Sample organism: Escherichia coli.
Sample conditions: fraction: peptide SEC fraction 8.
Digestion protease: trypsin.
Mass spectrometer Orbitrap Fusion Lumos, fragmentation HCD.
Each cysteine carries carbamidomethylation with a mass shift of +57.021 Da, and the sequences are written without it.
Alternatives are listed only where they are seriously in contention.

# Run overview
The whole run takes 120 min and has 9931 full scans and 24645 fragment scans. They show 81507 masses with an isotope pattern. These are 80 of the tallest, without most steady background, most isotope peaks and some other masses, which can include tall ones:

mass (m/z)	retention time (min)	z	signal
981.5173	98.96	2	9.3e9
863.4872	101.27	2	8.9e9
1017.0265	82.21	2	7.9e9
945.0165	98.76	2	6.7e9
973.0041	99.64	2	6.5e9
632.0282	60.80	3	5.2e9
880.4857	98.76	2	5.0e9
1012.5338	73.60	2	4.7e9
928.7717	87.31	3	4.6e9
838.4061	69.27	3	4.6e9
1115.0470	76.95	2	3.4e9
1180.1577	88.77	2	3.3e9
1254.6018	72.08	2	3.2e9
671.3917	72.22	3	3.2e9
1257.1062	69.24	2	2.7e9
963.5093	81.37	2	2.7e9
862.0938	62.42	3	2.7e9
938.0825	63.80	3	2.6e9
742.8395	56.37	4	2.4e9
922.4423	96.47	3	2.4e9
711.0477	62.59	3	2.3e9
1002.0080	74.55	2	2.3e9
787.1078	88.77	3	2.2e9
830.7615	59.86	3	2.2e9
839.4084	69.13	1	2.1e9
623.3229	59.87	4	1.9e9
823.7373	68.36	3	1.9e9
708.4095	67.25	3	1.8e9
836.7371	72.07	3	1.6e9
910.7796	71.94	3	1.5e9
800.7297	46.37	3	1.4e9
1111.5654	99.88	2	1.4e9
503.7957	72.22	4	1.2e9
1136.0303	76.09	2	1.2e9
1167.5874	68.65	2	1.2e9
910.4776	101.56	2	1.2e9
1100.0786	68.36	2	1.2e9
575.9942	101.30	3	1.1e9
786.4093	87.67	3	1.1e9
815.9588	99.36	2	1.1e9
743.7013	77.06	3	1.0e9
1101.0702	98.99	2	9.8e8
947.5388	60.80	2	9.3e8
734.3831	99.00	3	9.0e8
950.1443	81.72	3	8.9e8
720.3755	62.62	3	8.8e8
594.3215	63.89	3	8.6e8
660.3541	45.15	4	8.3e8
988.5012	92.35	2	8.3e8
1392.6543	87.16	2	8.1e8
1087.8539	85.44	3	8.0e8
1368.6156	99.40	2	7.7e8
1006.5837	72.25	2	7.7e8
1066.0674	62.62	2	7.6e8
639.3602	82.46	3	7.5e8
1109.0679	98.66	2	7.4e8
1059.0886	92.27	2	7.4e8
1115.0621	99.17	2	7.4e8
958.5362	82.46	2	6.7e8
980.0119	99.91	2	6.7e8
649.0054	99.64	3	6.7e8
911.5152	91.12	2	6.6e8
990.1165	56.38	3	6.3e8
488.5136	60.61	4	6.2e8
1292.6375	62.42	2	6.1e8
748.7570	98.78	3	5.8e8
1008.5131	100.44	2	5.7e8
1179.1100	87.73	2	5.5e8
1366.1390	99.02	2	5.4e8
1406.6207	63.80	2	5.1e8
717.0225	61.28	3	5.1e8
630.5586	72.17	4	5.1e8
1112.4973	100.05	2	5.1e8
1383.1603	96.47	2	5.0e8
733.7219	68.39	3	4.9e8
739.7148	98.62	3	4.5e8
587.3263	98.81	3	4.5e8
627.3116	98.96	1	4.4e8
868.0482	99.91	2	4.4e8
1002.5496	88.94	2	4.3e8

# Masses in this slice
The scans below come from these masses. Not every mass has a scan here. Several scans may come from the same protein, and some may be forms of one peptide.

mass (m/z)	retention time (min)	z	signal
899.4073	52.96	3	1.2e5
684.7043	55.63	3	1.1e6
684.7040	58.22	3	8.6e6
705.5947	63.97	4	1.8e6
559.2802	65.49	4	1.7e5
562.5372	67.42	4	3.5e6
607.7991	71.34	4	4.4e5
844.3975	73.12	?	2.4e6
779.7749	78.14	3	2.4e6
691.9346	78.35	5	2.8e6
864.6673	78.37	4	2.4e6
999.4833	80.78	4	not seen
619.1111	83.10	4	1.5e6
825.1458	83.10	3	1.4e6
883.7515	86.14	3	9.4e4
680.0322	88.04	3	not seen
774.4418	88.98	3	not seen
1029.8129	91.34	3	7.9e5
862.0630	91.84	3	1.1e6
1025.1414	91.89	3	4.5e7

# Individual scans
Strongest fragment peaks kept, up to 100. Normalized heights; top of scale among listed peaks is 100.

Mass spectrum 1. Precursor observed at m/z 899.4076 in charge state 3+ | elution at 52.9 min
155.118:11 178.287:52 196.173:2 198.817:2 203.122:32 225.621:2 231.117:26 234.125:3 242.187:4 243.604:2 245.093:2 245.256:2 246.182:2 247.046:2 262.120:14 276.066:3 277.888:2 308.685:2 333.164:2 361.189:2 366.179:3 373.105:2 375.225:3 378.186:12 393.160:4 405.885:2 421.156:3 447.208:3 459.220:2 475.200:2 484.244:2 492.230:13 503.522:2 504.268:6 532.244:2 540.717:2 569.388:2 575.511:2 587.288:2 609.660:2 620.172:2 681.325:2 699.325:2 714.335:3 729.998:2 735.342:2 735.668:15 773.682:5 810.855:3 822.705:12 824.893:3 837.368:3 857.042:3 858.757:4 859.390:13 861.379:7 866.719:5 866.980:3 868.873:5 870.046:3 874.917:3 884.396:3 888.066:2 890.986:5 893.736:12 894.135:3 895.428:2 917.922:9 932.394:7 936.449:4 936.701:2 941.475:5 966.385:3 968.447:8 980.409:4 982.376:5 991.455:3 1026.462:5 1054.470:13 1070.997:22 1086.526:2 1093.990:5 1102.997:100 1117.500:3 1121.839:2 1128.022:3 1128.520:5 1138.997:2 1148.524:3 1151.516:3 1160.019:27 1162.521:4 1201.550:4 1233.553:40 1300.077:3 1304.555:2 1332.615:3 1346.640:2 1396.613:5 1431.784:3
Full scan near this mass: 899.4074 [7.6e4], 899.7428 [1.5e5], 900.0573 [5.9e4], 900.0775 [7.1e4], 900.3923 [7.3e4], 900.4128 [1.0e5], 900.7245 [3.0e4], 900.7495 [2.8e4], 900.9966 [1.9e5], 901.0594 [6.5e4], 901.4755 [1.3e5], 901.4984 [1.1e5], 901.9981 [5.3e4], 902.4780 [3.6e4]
Annotation:
203.12 → a2
231.12 → b2
234.13 → int. FN-CO
246.18 → y2
262.12 → int. FN
375.23 → y3
378.19 → b3
393.16 → int. MFN
475.20 → b4-NH3
484.24 → int. PGDTI
492.23 → b4
504.27 → y4
773.68 → y20 3+
810.86 → y13 2+
822.71 → y21 3+
861.38 → y14 2+
893.74 → precursor-NH3 3+
917.92 → y15 2+
936.45 → y16-CH4SO 2+
968.45 → y16 2+
1054.47 → y18 2+
1071.00 → y19-CH4SO 2+
1093.99 → y19-H2O 2+
1103.00 → y19 2+
1128.02 → y20-CH4SO 2+
1128.52 → y20-CH4SO 2+ isotope
1151.52 → y20-NH3 2+
1160.02 → y20 2+
1201.55 → y21-CH4SO 2+
1233.55 → y21 2+
1332.62 → y11-CH4SO
1396.61 → y11
Peptide call: VMFNPGDTITSHDGW(+31.99)QM(+15.99)QVEEVK (0.80)
Protein: RNA polymerase-associated protein RapA (rapA, P60241), if the peptide is right

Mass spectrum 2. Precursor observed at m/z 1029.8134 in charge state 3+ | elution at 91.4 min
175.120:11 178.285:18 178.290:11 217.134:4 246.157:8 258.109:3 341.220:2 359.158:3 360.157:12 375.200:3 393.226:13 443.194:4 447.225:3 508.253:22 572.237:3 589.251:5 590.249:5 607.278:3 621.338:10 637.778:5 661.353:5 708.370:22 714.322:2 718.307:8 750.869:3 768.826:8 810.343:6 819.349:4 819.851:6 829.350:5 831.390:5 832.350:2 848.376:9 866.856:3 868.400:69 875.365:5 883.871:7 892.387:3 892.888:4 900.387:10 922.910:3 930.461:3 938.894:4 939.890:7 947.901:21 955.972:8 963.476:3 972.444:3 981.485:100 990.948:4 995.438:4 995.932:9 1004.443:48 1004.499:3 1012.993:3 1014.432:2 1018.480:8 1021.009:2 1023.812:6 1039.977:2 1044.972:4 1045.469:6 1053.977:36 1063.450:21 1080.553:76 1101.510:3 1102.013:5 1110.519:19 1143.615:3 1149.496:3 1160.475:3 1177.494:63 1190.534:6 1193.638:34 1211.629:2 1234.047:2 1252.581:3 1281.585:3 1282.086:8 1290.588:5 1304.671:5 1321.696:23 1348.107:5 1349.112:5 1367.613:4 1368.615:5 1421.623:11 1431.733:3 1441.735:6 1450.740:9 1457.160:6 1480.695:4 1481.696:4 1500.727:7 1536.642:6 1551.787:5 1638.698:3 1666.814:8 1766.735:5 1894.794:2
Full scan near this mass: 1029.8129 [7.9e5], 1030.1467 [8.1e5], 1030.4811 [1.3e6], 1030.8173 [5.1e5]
Annotation:
175.12 → y1
246.16 → y2
258.11 → int. EQ
341.22 → int. QLV
359.16 → int. TEQ
360.16 → b3-H2O
393.23 → y3
447.23 → int. LDFA
508.25 → y4
589.25 → b10 2+
590.25 → int. PFDTE
621.34 → y5
637.78 → b11 2+
661.35 → y11 2+
708.37 → y6
714.32 → b6
718.31 → int. PFDTEQ
768.83 → b13 2+
810.34 → b14-H2O 2+
819.35 → b14 2+
819.85 → b14 2+ isotope
829.35 → b7
868.40 → y7
875.37 → b15-NH3 2+
883.87 → b15 2+
900.39 → b8
938.89 → b16-H2O 2+
947.90 → b16 2+
955.97 → y16 2+
963.48 → y8-H2O
981.49 → y8
995.44 → b17-H2O 2+
995.93 → b17-NH3 2+
1004.44 → b17 2+
1012.99 → y17 2+
1023.81 → precursor-H2O 3+
1044.97 → b18-H2O 2+
1045.47 → b18-NH3 2+
1053.98 → b18 2+
1063.45 → b9
1080.55 → y9
1101.51 → b19-H2O 2+
1102.01 → b19-NH3 2+
1110.52 → b19 2+
1149.50 → a10
1160.48 → b10-NH3
1177.49 → b10
1190.53 → b20 2+
1193.64 → y10
1234.05 → b21 2+
1281.59 → b22-H2O 2+
1282.09 → b22-NH3 2+
1290.59 → b22 2+
1304.67 → y11-NH3
1321.70 → y11
1348.11 → b23 2+
1421.62 → b12
1450.74 → y12
1457.16 → b25 2+
1536.64 → b13
1551.79 → y13
1666.81 → y14
1766.74 → b15
1894.79 → b16
Peptide call: YAE(+14.02)AQHDAYNPFDTEQLVICSLDFAR (0.85)
Protein: RNA polymerase-associated protein RapA (rapA, P60241)

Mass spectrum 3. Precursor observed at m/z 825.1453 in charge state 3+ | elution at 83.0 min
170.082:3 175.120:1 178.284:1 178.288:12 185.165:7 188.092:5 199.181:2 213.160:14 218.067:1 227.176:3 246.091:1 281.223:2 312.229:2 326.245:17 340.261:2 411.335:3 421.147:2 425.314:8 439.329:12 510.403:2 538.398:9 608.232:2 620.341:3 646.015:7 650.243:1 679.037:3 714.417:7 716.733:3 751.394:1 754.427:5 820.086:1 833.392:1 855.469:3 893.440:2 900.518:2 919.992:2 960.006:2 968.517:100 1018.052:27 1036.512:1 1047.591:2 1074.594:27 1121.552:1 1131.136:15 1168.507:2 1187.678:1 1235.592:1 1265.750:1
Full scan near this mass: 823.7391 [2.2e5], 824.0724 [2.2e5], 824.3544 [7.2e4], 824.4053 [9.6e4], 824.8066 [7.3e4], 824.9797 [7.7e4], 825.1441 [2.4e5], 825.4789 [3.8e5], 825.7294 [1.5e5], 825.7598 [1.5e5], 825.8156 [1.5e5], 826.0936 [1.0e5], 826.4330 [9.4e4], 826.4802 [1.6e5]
Annotation:
175.12 → y1
185.17 → a2
199.18 → int. LI-CO
213.16 → b2
227.18 → int. LI
326.25 → b3
340.26 → int. LII
411.34 → a4
439.33 → b4
510.40 → a5
538.40 → b5
716.73 → y17 3+
754.43 → y18 3+
855.47 → y13 2+
919.99 → y14 2+
960.01 → y15-NH3 2+
968.52 → y15 2+
1018.05 → y16 2+
1074.59 → y17 2+
1131.14 → y18 2+
1187.68 → y19 2+
Peptide call: VLIIVPETLQHQWLVEMLRR (0.90)
Protein: RNA polymerase-associated protein RapA (rapA, P60241)

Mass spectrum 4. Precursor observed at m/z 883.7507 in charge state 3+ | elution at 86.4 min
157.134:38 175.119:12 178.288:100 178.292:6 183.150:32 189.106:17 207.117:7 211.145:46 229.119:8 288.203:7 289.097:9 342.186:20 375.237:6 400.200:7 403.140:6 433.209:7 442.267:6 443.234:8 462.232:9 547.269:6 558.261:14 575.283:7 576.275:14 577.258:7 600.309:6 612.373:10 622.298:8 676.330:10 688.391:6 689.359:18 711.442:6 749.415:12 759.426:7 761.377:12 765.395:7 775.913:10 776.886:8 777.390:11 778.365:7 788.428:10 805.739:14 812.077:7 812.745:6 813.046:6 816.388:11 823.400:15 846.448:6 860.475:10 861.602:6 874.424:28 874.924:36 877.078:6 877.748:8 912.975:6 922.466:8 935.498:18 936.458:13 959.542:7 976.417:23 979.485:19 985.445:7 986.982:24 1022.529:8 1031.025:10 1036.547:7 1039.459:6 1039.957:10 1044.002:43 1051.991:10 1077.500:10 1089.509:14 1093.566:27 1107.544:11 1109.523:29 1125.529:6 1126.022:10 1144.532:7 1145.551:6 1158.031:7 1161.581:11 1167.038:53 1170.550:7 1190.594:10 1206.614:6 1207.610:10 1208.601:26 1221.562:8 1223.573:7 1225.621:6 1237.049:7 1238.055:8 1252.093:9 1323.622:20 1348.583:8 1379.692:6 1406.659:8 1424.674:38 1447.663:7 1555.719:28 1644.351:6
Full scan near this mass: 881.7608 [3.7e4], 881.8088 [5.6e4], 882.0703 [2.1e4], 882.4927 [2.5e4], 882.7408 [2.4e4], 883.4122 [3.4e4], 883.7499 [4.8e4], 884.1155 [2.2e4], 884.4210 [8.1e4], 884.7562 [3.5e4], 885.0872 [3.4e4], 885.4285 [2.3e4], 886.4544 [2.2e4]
Annotation:
175.12 → y1
400.20 → b4
547.27 → b5
600.31 → y6
816.39 → y8
877.75 → precursor-H2O 3+
976.42 → y9
1051.99 → y20 2+
1089.51 → y10
1125.53 → y21 2+
1126.02 → y21 2+ isotope
1348.58 → b13
1447.66 → b14
Peptide call: AAAWFAEEDTGAQVLLCSEIGS(-18.01)EGR (0.20); alternatively AAAWFAEEDTGAQVLLCSEIGSE(-18.01)GR (0.15)
Protein: RNA polymerase-associated protein RapA (rapA, P60241), if the peptide is right

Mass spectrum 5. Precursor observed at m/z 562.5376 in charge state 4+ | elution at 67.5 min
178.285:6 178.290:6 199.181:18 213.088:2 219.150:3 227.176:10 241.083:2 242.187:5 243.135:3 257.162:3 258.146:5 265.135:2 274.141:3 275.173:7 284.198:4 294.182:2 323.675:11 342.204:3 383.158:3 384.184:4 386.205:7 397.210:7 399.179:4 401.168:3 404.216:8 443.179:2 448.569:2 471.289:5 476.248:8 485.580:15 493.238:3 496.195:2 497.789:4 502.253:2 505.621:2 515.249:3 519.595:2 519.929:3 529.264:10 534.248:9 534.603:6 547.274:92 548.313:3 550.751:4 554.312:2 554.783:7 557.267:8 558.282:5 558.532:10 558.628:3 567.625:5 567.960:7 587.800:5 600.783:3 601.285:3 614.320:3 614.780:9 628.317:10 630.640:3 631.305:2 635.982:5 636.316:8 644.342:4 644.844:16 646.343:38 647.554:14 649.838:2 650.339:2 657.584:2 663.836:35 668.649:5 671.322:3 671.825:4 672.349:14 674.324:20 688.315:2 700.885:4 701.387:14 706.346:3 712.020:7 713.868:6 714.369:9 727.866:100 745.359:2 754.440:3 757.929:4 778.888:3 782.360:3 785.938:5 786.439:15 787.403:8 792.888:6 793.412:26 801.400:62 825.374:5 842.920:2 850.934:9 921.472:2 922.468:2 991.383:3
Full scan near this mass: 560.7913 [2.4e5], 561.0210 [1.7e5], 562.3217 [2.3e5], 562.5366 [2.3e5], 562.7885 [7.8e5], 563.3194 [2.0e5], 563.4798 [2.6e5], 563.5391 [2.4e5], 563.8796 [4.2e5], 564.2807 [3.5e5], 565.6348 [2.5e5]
Annotation:
199.18 → a2
213.09 → int. DP
227.18 → b2
243.14 → int. VE(+14.02)
257.16 → y2-H2O
258.15 → y2-NH3
265.14 → y4-H2O 2+
274.14 → y4 2+
275.17 → y2
323.68 → y5 2+
342.20 → b3
383.16 → int. E(+14.02)EQ-H2O
386.21 → y3-H2O
397.21 → y6 2+
401.17 → int. E(+14.02)EQ
404.22 → y3
485.58 → b12 3+
529.26 → y4-H2O
534.60 → b13 3+
547.27 → y4
554.78 → b9 2+
558.28 → precursor-NH3 4+
558.53 → precursor-NH3 4+ isotope
567.63 → b14 3+
567.96 → b14 3+ isotope
628.32 → b10 2+
635.98 → y15 3+
636.32 → y15 3+ isotope
646.34 → y5
663.84 → b11 2+
674.32 → y16 3+
712.02 → y17 3+
727.87 → b12 2+
792.89 → b13-NH3 2+
793.41 → y6
801.40 → b13 2+
850.93 → b14 2+
921.47 → y7
922.47 → b15 2+
Peptide call: LLDPNRFHDFAQFVE(+14.02)EQK (0.90)
Protein: RNA polymerase-associated protein RapA (rapA, P60241)

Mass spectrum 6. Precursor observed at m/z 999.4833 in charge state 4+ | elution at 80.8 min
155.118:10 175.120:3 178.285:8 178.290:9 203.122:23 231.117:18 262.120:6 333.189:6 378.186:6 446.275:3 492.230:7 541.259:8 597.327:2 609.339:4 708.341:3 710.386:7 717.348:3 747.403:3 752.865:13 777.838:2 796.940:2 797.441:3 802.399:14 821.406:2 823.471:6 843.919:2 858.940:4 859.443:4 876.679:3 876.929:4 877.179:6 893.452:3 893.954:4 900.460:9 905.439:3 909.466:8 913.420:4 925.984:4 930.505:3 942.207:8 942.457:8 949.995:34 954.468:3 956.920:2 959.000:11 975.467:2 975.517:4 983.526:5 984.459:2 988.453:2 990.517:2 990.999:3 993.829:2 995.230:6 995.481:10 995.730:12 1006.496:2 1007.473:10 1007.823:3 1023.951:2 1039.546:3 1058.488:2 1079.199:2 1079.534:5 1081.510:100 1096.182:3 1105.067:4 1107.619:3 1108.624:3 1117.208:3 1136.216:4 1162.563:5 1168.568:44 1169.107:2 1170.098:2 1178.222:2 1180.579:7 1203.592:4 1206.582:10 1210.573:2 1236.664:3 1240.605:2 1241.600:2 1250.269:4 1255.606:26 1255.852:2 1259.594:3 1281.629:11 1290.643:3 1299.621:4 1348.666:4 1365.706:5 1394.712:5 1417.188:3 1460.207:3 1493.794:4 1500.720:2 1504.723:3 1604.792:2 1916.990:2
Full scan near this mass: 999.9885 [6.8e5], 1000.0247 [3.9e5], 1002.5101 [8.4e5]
Annotation:
175.12 → y1
203.12 → a2
231.12 → b2
333.19 → y3
378.19 → b3
446.28 → y4
492.23 → b4
609.34 → y5
710.39 → y6
747.40 → y13 2+
796.94 → y14 2+
797.44 → y14 2+ isotope
823.47 → y7
925.98 → y16 2+
975.47 → b9
975.52 → y17 2+
995.23 → precursor-NH3 4+
995.48 → precursor-NH3 4+ isotope
995.73 → precursor-NH3 4+ 2nd isotope
1039.55 → y18 2+
1105.07 → y19 2+
1107.62 → y10
1108.62 → y10 isotope
1117.21 → y29 3+
1136.22 → y30 3+
1168.57 → y31 3+
1169.11 → y20 2+
1206.58 → y32 3+
1236.66 → y11
1255.61 → y33 3+
1290.64 → y22 2+
1365.71 → y12
1460.21 → y25 2+
1493.79 → y13
Peptide call: VMFNPGDTITSHDGWQMQVEEVKEENGLLTYIGTR (0.99)
Protein: RNA polymerase-associated protein RapA (rapA, P60241)
Likely co-fragmented peptide: KTAEDYLGEPVTEAVITVPAYFNDAQR, charge 3, m/z 999.84; its peaks: b7 821.41, y7 913.42, y8 984.46, b9 1007.47, y9 1081.51, y10 1180.58, b11 1203.59, y11 1281.63, y12 1394.71, b14 1504.72, b18 1916.99

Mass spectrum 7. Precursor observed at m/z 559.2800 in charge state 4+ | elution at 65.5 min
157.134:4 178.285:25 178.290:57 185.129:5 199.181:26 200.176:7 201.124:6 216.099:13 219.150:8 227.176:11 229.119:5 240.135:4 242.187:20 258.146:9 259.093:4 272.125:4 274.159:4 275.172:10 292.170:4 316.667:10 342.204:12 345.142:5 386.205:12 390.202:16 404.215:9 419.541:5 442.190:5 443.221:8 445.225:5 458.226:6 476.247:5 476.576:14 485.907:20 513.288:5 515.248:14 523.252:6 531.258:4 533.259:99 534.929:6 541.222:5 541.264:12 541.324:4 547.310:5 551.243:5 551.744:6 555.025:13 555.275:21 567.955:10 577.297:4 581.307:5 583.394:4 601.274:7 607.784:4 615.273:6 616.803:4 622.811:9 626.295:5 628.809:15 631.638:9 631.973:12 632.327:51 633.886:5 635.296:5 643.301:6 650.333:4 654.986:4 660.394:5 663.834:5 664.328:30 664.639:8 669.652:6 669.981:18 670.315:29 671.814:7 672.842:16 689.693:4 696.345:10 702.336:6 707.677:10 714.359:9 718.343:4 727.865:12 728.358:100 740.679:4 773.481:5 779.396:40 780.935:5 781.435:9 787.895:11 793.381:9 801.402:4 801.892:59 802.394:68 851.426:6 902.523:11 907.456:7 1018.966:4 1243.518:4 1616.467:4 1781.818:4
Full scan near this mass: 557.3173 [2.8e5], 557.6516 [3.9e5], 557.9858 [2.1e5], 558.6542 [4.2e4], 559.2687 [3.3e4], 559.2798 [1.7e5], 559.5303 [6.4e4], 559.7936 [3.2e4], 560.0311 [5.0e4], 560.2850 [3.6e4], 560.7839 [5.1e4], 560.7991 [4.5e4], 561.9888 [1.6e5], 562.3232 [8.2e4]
Against scan 5, this peptide measures about 13.03 Da lighter. The peaks in common include scan 5's b2, b3, y2 and y3. Moved by the same mass, divided by the ion's charge: scan 5's y15 3+ to 631.64, y16 3+ to 669.98, y17 3+ to 707.68.
Annotation:
199.18 → a2
201.12 → int. LD-CO
227.18 → b2
229.12 → int. LD
258.15 → y2-NH3
259.09 → int. EE
275.17 → y2
316.67 → y5 2+
342.20 → b3
386.21 → y3-H2O
390.20 → y6 2+
404.22 → y3
419.54 → b10 3+
443.22 → b11 3+
445.23 → y7-H2O 2+
485.91 → b12 3+
515.25 → y4-H2O
533.26 → y4
534.93 → b13 3+
555.03 → precursor-NH3 4+
555.28 → b9 2+
567.96 → b14 3+
628.81 → b10 2+
631.64 → y15 3+
631.97 → y15 3+ isotope
632.33 → y5
664.33 → b11 2+
669.98 → y16 3+
670.32 → y16 3+ isotope
707.68 → y17 3+
728.36 → b12 2+
779.40 → y6
793.38 → b13-NH3 2+
801.89 → b13 2+
802.39 → b13 2+ isotope
851.43 → b14 2+
907.46 → y7
Peptide call: LLDPN(+0.98)RFHDFAQFVEEQK (0.90)
Protein: RNA polymerase-associated protein RapA (rapA, P60241)

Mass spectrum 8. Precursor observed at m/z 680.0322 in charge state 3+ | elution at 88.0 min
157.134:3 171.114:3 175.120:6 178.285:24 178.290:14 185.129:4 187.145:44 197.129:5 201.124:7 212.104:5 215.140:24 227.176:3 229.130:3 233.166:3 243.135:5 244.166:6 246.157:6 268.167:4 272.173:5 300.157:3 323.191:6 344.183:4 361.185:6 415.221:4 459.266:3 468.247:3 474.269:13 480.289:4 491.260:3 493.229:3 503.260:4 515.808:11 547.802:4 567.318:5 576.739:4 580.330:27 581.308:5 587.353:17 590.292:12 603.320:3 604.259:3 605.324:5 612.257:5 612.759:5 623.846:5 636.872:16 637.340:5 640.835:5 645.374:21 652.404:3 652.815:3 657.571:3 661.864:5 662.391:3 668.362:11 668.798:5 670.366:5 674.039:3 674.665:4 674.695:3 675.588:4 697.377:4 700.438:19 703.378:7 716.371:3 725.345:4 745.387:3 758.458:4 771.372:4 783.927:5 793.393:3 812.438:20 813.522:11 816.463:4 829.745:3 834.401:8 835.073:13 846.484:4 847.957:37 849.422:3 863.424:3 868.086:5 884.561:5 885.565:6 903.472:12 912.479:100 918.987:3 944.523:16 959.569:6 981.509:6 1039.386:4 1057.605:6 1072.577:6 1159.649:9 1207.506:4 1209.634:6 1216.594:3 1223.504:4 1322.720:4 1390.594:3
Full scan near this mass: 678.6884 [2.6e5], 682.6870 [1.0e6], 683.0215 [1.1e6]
Annotation:
175.12 → y1
187.15 → a2
197.13 → b2-H2O
201.12 → int. LS
215.14 → b2
227.18 → int. IL
243.14 → int. IE
344.18 → b3
415.22 → b4
503.26 → y5
590.29 → y6
605.32 → y11 2+
661.86 → y12 2+
668.36 → b12 2+
703.38 → y7
716.37 → b7
783.93 → y14 2+
812.44 → y15 2+
816.46 → y8
847.96 → y16 2+
903.47 → y17-H2O 2+
912.48 → y17 2+
944.52 → y9
1072.58 → y10
1209.63 → y11
1322.72 → y12
Peptide call: TIEAGMILHQQLLSGAAER (0.98)
Protein: RNA polymerase-associated protein RapA (rapA, P60241)

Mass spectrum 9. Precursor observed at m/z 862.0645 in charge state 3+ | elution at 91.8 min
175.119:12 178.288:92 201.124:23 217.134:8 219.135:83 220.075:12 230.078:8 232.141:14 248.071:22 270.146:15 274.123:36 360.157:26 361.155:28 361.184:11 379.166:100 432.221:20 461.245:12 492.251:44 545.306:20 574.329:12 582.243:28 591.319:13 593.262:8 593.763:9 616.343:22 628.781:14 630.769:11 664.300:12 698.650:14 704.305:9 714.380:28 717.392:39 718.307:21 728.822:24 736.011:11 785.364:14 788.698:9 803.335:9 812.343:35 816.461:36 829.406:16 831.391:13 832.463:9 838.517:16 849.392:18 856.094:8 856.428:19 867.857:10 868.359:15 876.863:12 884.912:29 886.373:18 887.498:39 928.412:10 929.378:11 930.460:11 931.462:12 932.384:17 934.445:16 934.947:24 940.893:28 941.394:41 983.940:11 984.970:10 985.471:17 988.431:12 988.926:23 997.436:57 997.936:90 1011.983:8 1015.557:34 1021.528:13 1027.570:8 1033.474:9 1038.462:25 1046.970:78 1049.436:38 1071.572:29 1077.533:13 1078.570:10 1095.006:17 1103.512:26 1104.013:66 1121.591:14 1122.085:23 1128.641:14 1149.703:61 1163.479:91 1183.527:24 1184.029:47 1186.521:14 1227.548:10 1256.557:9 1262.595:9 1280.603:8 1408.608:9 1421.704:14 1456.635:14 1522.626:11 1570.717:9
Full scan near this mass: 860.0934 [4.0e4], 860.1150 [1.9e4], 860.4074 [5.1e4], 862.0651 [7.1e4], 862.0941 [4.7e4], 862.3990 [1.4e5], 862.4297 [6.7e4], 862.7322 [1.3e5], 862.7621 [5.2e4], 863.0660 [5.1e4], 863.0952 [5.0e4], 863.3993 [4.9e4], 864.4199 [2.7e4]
Annotation:
201.12 → y2-H2O
219.14 → y2
360.16 → int. PFD
361.16 → y3-H2O
379.17 → y3
492.25 → y4
582.24 → b10 2+
591.32 → y5
630.77 → b11 2+
704.31 → b12 2+
718.31 → int. PFDTEQ
803.34 → b14-H2O 2+
812.34 → b14 2+
832.46 → y7
867.86 → b15-H2O 2+
868.36 → b8-H2O
876.86 → b15 2+
886.37 → b8
932.38 → b16-NH3 2+
940.89 → b16 2+
941.39 → b16 2+ isotope
988.43 → b17-H2O 2+
988.93 → b17-NH3 2+
997.44 → b17 2+
997.94 → b17 2+ isotope
1038.46 → b18-NH3 2+
1046.97 → b18 2+
1049.44 → b9
1095.01 → b19-NH3 2+
1103.51 → b19 2+
1104.01 → b19 2+ isotope
1163.48 → b10
1183.53 → b20 2+
1184.03 → b20 2+ isotope
1421.70 → y12
1522.63 → b13
Peptide call: YAEAQHDAYNPFDTEQLVICSL (0.99)
Protein: RNA polymerase-associated protein RapA (rapA, P60241)

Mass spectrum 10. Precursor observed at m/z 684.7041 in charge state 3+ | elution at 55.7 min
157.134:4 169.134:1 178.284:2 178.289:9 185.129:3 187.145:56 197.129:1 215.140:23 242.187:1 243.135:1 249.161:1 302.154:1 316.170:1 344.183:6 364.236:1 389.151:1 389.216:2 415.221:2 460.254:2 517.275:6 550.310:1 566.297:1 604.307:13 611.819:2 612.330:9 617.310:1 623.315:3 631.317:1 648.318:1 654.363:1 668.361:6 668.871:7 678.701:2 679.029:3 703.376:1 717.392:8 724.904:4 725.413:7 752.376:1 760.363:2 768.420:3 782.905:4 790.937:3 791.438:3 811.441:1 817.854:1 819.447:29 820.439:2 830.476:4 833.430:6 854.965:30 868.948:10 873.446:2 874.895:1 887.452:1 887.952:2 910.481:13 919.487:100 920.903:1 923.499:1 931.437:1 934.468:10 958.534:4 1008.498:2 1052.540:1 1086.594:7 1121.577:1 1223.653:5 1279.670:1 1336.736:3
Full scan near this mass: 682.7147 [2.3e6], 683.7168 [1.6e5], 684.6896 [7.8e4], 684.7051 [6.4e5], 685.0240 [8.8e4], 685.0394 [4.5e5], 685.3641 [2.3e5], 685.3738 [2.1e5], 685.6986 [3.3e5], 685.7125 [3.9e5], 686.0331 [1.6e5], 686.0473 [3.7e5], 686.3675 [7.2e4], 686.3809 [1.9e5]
Relative to scan 8, this peptide measures about 14.02 Da heavier. Recurring here: that scan's b2, b3, b4 and b12 2+. Shifted by that mass: that scan's y5 to 517.28, y6 to 604.31, y7 to 717.39, y8 to 830.48, y9 to 958.53.
Annotation:
187.15 → a2
197.13 → b2-H2O
215.14 → b2
243.14 → int. IE
302.15 → int. GMI
344.18 → b3
364.24 → int. ILH
389.15 → int. EAGM
389.22 → y3
415.22 → b4
460.25 → y4
517.28 → y5
604.31 → y6
611.82 → b11 2+
612.33 → y11 2+
668.36 → b12 2+
668.87 → y12 2+
678.70 → precursor-H2O 3+
679.03 → precursor-NH3 3+
717.39 → y7
724.90 → b13 2+
725.41 → y13 2+
768.42 → b14 2+
790.94 → y14 2+
791.44 → y14 2+ isotope
811.44 → b8-H2O
819.45 → y15 2+
830.48 → y8
854.97 → y16 2+
910.48 → y17-H2O 2+
919.49 → y17 2+
958.53 → y9
1086.59 → y10
1223.65 → y11
1336.74 → y12
Peptide call: TIEAGMILHQQLLSGAAE(+14.02)R (0.85)
Protein: RNA polymerase-associated protein RapA (rapA, P60241)

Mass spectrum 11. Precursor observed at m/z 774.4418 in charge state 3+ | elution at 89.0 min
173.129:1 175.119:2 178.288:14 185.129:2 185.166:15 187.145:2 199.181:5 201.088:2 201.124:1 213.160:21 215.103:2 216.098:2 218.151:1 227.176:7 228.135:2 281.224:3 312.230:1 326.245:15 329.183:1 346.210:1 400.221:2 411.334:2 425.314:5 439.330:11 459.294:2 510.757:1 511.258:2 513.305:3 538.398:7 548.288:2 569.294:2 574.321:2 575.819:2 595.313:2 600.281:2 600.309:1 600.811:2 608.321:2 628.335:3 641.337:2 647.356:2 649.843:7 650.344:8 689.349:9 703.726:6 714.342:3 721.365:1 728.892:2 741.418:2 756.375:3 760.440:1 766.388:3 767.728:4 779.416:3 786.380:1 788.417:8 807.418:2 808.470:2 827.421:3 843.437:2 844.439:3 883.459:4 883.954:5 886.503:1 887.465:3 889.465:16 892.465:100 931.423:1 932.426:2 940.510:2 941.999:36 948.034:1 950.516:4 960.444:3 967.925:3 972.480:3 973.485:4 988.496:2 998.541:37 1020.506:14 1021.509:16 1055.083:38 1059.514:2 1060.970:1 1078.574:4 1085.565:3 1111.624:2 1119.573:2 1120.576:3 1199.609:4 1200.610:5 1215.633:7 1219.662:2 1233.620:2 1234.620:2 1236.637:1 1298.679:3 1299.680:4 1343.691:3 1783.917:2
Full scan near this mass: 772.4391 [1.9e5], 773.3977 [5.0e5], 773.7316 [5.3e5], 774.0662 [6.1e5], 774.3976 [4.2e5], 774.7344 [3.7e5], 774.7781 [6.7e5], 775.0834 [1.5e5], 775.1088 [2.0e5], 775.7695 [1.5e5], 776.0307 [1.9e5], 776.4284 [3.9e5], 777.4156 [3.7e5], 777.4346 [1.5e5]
Against scan 3, the neutral mass is about 152.11 Da lighter. Shared peaks include that scan's b2, b3, b4, b5 and y1. Moved by the same mass, divided by the ion's charge: that scan's y13 2+ to 779.42 (y12 2+ here), y15 2+ to 892.47 (y14 2+ here), y16 2+ to 942.00 (y15 2+ here), y17 2+ to 998.54 (y16 2+ here), y18 2+ to 1055.08 (y17 2+ here).
Annotation:
175.12 → y1
185.17 → a2
199.18 → int. LI-CO
213.16 → b2
227.18 → int. LI
326.25 → b3
411.33 → a4
439.33 → b4
538.40 → b5
548.29 → y4
569.29 → int. PETLQ
608.32 → y9 2+
647.36 → y5
703.73 → y17 3+
728.89 → y11 2+
741.42 → y18 3+
760.44 → y6
779.42 → y12 2+
883.46 → y14-H2O 2+
883.95 → y14-NH3 2+
892.47 → y14 2+
942.00 → y15 2+
950.52 → y7
998.54 → y16 2+
1055.08 → y17 2+
1078.57 → y8
1111.62 → y18 2+
1215.63 → y9
1343.69 → y10
1783.92 → y14
Peptide call: VLIIVPETLQHQW(+3.99)LVEMLR (0.90)
Protein: RNA polymerase-associated protein RapA (rapA, P60241)

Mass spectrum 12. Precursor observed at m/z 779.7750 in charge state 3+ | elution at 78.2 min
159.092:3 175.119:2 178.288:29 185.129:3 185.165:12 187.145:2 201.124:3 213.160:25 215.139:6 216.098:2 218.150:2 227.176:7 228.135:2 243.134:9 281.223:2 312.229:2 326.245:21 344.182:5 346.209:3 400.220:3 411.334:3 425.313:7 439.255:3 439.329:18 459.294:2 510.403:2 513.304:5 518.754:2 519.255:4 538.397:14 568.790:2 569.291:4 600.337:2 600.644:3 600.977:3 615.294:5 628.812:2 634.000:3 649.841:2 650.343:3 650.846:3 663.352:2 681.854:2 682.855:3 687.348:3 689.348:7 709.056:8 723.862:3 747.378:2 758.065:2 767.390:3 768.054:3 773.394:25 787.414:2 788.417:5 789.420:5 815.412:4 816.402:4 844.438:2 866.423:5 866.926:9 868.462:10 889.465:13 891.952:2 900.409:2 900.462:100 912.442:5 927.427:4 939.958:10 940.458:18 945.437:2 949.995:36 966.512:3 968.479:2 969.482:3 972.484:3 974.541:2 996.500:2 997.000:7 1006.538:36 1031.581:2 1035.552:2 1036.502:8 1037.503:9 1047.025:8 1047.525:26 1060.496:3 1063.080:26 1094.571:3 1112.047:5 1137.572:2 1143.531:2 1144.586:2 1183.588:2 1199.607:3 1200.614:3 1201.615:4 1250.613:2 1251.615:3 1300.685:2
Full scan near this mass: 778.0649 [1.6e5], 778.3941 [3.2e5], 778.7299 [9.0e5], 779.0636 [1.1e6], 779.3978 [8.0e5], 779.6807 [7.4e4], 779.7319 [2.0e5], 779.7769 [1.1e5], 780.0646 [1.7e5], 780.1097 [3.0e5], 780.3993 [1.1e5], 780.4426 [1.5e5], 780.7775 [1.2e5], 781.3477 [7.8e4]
Compared with scan 11, this peptide measures about 16.00 Da heavier. Shared peaks include scan 11's b2, b3, b4, b5 and y1. Moved by the same mass, divided by the ion's charge: that scan's y5 to 663.35, y7 to 966.51, y8 to 1094.57, y12 2+ to 787.41, y14 2+ to 900.46.
Annotation:
159.09 → imm(W)
175.12 → y1
185.17 → a2
187.15 → int. TL-CO
213.16 → b2
215.14 → int. TL
227.18 → int. LI
326.25 → b3
344.18 → int. ETL
411.33 → a4
439.26 → int. IVPE
439.33 → b4
510.40 → a5
538.40 → b5
569.29 → int. PETLQ
663.35 → y5
709.06 → y17 3+
787.41 → y12 2+
868.46 → y14-CH4SO 2+
891.95 → y14-NH3 2+
900.46 → y14 2+
950.00 → y15 2+
966.51 → y7
974.54 → y16-CH4SO 2+
1006.54 → y16 2+
1063.08 → y17 2+
1094.57 → y8
Peptide call: VLIIVPETLQHQW(+3.99)LVEM(+15.99)LR (0.85)
Protein: RNA polymerase-associated protein RapA (rapA, P60241)

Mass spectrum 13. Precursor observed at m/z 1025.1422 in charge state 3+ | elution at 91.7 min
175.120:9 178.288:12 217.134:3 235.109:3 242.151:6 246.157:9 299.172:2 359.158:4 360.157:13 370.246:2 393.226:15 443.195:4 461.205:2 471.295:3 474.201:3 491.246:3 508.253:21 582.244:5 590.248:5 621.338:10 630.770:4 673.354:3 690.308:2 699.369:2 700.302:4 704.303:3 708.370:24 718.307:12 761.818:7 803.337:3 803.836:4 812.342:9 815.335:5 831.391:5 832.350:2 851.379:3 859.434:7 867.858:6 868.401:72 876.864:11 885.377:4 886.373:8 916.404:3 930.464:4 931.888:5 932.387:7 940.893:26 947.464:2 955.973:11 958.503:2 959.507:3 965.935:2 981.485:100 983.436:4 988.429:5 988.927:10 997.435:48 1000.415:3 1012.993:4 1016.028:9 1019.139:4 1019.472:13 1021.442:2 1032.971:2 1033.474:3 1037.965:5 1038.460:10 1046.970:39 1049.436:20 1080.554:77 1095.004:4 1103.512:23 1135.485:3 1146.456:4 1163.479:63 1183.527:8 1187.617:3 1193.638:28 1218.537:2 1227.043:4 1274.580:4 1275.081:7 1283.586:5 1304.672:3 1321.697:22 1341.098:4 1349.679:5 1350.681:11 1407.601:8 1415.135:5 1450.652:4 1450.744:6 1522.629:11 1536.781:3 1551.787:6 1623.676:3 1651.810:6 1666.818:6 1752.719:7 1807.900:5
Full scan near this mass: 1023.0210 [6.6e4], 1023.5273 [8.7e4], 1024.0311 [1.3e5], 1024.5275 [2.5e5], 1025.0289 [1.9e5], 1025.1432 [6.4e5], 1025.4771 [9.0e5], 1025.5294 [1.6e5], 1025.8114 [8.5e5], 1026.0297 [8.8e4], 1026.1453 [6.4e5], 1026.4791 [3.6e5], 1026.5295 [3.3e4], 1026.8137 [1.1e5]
Relative to scan 2, the neutral mass is about 14.01 Da lighter. Recurring here: that scan's y9, y10, y11, y12, y13, y14, y16 2+ and y17 2+. Moved by the same mass: scan 2's b6 to 700.30, b7 to 815.34, b8 to 886.37, b9 to 1049.44, b10 to 1163.48.
Annotation:
175.12 → y1
235.11 → b2
242.15 → int. QL
246.16 → y2
359.16 → int. TEQ
360.16 → int. PFD
393.23 → y3
461.21 → int. PFDT
474.20 → int. NPFD
491.25 → y8 2+
508.25 → y4
582.24 → b10 2+
590.25 → int. PFDTE
621.34 → y5
630.77 → b11 2+
700.30 → b6
704.30 → b12 2+
708.37 → y6
718.31 → int. PFDTEQ
761.82 → b13 2+
803.34 → b14-H2O 2+
803.84 → b14-NH3 2+
812.34 → b14 2+
815.34 → b7
851.38 → y7-NH3
867.86 → b15-H2O 2+
868.40 → y7
876.86 → b15 2+
886.37 → b8
931.89 → b16-H2O 2+
932.39 → b16-NH3 2+
940.89 → b16 2+
947.46 → y16-NH3 2+
955.97 → y16 2+
981.49 → y8
988.43 → b17-H2O 2+
988.93 → b17-NH3 2+
997.44 → b17 2+
1012.99 → y17 2+
1019.14 → precursor-H2O 3+
1019.47 → precursor-NH3 3+
1021.44 → a9
1037.97 → b18-H2O 2+
1038.46 → b18-NH3 2+
1046.97 → b18 2+
1049.44 → b9
1080.55 → y9
1095.00 → b19-NH3 2+
1103.51 → b19 2+
1135.49 → a10
1146.46 → b10-NH3
1163.48 → b10
1183.53 → b20 2+
1193.64 → y10
1218.54 → b21-NH3 2+
1227.04 → b21 2+
1274.58 → b22-H2O 2+
1275.08 → b22-NH3 2+
1283.59 → b22 2+
1304.67 → y11-NH3
1321.70 → y11
1341.10 → b23 2+
1407.60 → b12
1450.74 → y12
1522.63 → b13
1551.79 → y13
1623.68 → b14
1666.82 → y14
1752.72 → b15
Peptide call: YAEAQHDAYNPFDTEQLVICSLDFAR (0.99)
Protein: RNA polymerase-associated protein RapA (rapA, P60241)

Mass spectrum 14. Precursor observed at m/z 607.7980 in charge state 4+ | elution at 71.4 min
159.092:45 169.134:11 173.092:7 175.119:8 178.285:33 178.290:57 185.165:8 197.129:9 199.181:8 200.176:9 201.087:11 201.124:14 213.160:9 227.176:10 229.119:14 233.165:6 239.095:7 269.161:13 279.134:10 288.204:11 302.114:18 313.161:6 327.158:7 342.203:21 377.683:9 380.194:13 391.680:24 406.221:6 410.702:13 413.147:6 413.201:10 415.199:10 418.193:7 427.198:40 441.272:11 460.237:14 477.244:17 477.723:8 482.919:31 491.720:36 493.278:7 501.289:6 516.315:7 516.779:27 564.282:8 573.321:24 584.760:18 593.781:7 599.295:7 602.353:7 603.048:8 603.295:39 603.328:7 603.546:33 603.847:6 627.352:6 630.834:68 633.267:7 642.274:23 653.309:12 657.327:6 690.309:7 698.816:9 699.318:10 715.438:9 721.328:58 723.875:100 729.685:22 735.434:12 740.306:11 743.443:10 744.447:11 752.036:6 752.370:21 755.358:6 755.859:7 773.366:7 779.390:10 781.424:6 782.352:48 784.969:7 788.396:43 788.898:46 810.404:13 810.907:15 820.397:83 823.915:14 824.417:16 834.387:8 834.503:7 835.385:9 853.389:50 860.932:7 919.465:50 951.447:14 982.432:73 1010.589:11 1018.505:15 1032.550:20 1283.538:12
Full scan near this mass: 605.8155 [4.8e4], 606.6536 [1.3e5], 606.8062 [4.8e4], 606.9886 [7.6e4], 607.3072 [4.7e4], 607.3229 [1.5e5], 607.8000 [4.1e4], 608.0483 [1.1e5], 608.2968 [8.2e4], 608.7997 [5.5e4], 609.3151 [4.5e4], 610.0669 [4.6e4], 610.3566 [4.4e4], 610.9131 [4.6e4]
Annotation:
159.09 → imm(W)
173.09 → int. EA-CO
185.17 → int. LV-CO
199.18 → int. LL-CO
201.09 → int. EA
201.12 → int. DL-CO
213.16 → int. LV
227.18 → int. LL
229.12 → int. DL
269.16 → y2
302.11 → int. WD
327.16 → b5 2+
342.20 → int. DLL
380.19 → b3
391.68 → b6 2+
406.22 → y3
410.70 → y7 2+
415.20 → int. WDL
418.19 → b7-H2O 2+
427.20 → b7 2+
441.27 → int. DLLV
460.24 → y8 2+
482.92 → y12 3+
491.72 → b8 2+
493.28 → b4
516.78 → y9 2+
573.32 → y10 2+
584.76 → b9 2+
603.30 → precursor-H2O 4+
603.55 → precursor-NH3 4+
630.83 → y11 2+
633.27 → b10-H2O 2+
642.27 → b10 2+
653.31 → b5
698.82 → b11 2+
699.32 → b11 2+ isotope
721.33 → y6
723.88 → y12 2+
755.36 → b12 2+
755.86 → b12 2+ isotope
779.39 → y13-H2O 2+
782.35 → b6
788.40 → y13 2+
788.90 → y13 2+ isotope
820.40 → y7
823.92 → y14 2+
824.42 → y14 2+ isotope
835.39 → b7-H2O
853.39 → b7
919.47 → y8
982.43 → b8
1032.55 → y9
1283.54 → b10
Peptide call: LEHLCEAEWDLLVVDEAHHL (0.99)
Protein: RNA polymerase-associated protein RapA (rapA, P60241)

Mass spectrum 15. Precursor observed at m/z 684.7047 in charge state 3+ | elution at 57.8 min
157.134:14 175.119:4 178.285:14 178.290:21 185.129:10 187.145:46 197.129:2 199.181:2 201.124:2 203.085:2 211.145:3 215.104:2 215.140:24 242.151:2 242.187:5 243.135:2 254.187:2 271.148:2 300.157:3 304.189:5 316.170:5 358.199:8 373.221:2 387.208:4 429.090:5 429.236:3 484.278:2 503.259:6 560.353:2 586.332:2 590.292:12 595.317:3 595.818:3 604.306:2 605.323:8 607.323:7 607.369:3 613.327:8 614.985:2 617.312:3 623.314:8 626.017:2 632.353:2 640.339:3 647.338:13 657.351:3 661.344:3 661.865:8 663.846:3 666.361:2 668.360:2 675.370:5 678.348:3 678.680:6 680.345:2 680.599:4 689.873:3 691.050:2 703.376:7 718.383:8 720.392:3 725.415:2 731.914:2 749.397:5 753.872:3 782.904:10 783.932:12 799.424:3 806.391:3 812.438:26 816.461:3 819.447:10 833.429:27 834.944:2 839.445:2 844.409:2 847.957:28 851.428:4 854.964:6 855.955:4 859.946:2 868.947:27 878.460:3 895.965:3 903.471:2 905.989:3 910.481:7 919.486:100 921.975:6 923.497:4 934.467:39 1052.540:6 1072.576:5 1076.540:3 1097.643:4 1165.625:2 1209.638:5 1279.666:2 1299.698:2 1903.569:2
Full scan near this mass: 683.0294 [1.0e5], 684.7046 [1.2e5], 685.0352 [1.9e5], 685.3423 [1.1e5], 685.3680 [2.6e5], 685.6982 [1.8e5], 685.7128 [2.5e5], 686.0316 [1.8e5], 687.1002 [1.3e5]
Compared with scan 8, the neutral mass is about 14.02 Da heavier. Recurring here: that scan's y8, y10, y11, y11 2+, y12 2+, y14 2+, y15 2+ and y16 2+. Shifted by that mass, divided by the ion's charge: that scan's b3 to 358.20, b4 to 429.24, b12 2+ to 675.37, y17 2+ to 919.49.
Annotation:
175.12 → y1
187.15 → a2
197.13 → b2-H2O
201.12 → int. LS
215.10 → int. E(+14.02)A
215.14 → b2
242.15 → int. QL
358.20 → b3
429.24 → b4
503.26 → y5
590.29 → y6
605.32 → y11 2+
613.33 → y17 3+
661.87 → y12 2+
666.36 → b12-H2O 2+
675.37 → b12 2+
703.38 → y7
731.91 → b13 2+
783.93 → y14 2+
812.44 → y15 2+
816.46 → y8
847.96 → y16 2+
910.48 → y17-H2O 2+
919.49 → y17 2+
1072.58 → y10
1209.64 → y11
Peptide call: TIE(+14.02)AGMILHQQLLSGAAER (0.90)
Protein: RNA polymerase-associated protein RapA (rapA, P60241)

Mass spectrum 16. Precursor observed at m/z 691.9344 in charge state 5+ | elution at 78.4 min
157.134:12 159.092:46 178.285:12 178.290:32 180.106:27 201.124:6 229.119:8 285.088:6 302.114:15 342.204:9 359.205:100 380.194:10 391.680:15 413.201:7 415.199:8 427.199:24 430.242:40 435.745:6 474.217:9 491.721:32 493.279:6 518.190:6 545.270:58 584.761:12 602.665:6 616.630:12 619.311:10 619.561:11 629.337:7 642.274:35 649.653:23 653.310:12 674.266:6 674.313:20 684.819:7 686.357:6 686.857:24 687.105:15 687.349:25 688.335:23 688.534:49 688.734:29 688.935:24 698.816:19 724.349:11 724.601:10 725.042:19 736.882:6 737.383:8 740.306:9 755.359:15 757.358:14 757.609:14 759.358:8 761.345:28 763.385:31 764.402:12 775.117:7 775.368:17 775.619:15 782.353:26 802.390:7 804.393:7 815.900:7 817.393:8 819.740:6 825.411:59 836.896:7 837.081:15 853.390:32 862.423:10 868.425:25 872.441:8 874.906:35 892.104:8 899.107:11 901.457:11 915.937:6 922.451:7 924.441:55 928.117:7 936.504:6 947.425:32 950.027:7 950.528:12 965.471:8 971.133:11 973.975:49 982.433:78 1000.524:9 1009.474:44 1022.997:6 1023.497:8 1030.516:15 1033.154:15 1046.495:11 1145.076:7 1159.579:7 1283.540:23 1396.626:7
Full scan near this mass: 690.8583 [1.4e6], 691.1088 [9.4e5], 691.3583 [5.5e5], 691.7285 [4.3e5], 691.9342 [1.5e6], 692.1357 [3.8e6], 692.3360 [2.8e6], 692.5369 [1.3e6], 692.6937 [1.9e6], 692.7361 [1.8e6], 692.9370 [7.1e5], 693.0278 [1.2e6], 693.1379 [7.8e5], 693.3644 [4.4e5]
Against scan 14, this peptide measures about 1027.47 Da heavier. Shared peaks include that scan's b7 2+, b8, b8 2+, b9 2+, b10, b10 2+, b11 2+ and b12 2+. Shifted by that mass, divided by the ion's charge: scan 14's y7 2+ to 924.44 (y16 2+ here), y8 2+ to 973.98 (y17 2+ here), y9 2+ to 1030.52 (y18 2+ here), y12 3+ to 825.41 (y21 3+ here).
Annotation:
159.09 → imm(W)
180.11 → y3 2+
201.12 → int. DL-CO
229.12 → int. DL
302.11 → int. WD
342.20 → int. DLL
359.21 → y3
380.19 → b3
391.68 → b6 2+
415.20 → int. WDL
427.20 → b7 2+
430.24 → y4
474.22 → y8 2+
491.72 → b8 2+
493.28 → b4
518.19 → int. WSED
545.27 → y5
584.76 → b9 2+
616.63 → y16 3+
642.27 → b10 2+
649.65 → y17 3+
653.31 → b5
674.31 → y6
687.35 → y18 3+
688.34 → precursor-H2O 5+
688.53 → precursor-NH3 5+
688.73 → precursor-NH3 5+ isotope
688.94 → precursor-NH3 5+ 2nd isotope
698.82 → b11 2+
725.04 → y19 3+
755.36 → b12 2+
761.35 → y7
763.39 → y20 3+
782.35 → b6
817.39 → y14 2+
825.41 → y21 3+
837.08 → b21 3+
853.39 → b7
868.43 → y22 3+
874.91 → y15 2+
892.10 → y23 3+
899.11 → b22 3+
924.44 → y16 2+
928.12 → b23 3+
947.43 → y8
971.13 → b24 3+
973.98 → y17 2+
982.43 → b8
1009.47 → b25 3+
1030.52 → y18 2+
1033.15 → b26 3+
1046.50 → y9
1159.58 → y10
1283.54 → b10
1396.63 → b11
Peptide call: LEHLCEAEWDLLVVDEAHHLVWSEDAPSR (0.99)
Protein: RNA polymerase-associated protein RapA (rapA, P60241)

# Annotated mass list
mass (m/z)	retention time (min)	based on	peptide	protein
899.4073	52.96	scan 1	VMFNPGDTITSHDGW(+31.99)QM(+15.99)QVEEVK (uncertain)	rapA, if the peptide is right
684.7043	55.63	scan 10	TIEAGMILHQQLLSGAAE(+14.02)R	rapA
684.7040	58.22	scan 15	TIE(+14.02)AGMILHQQLLSGAAER	rapA
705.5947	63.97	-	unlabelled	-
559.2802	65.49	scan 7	LLDPN(+0.98)RFHDFAQFVEEQK	rapA
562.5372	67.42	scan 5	LLDPNRFHDFAQFVE(+14.02)EQK	rapA
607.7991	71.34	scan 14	LEHLCEAEWDLLVVDEAHHL	rapA
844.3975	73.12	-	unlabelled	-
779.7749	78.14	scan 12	VLIIVPETLQHQW(+3.99)LVEM(+15.99)LR	rapA
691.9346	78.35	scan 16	LEHLCEAEWDLLVVDEAHHLVWSEDAPSR	rapA
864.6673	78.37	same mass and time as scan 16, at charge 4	LEHLCEAEWDLLVVDEAHHLVWSEDAPSR	rapA
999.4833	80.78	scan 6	VMFNPGDTITSHDGWQMQVEEVKEENGLLTYIGTR	rapA
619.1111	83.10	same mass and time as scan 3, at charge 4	VLIIVPETLQHQWLVEMLRR	rapA
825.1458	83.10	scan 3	VLIIVPETLQHQWLVEMLRR	rapA
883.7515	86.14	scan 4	AAAWFAEEDTGAQVLLCSEIGS(-18.01)EGR (only a guess)	rapA, if the peptide is right
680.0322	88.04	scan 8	TIEAGMILHQQLLSGAAER	rapA
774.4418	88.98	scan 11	VLIIVPETLQHQW(+3.99)LVEMLR	rapA
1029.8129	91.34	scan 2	YAE(+14.02)AQHDAYNPFDTEQLVICSLDFAR	rapA
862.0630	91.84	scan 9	YAEAQHDAYNPFDTEQLVICSL	rapA
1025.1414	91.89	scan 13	YAEAQHDAYNPFDTEQLVICSLDFAR	rapA

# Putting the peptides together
- Scans 2, 3, 5, 6, 7, 8, 9, 10, 11, 12, 13, 14, 15 and 16: 9 peptides of RNA polymerase-associated protein RapA (rapA, P60241). These scans cover residues 53-87, 184-222, 235-260, 266-294 and 330-347 of its 968 residues. Scans 1 and 4 may belong here too.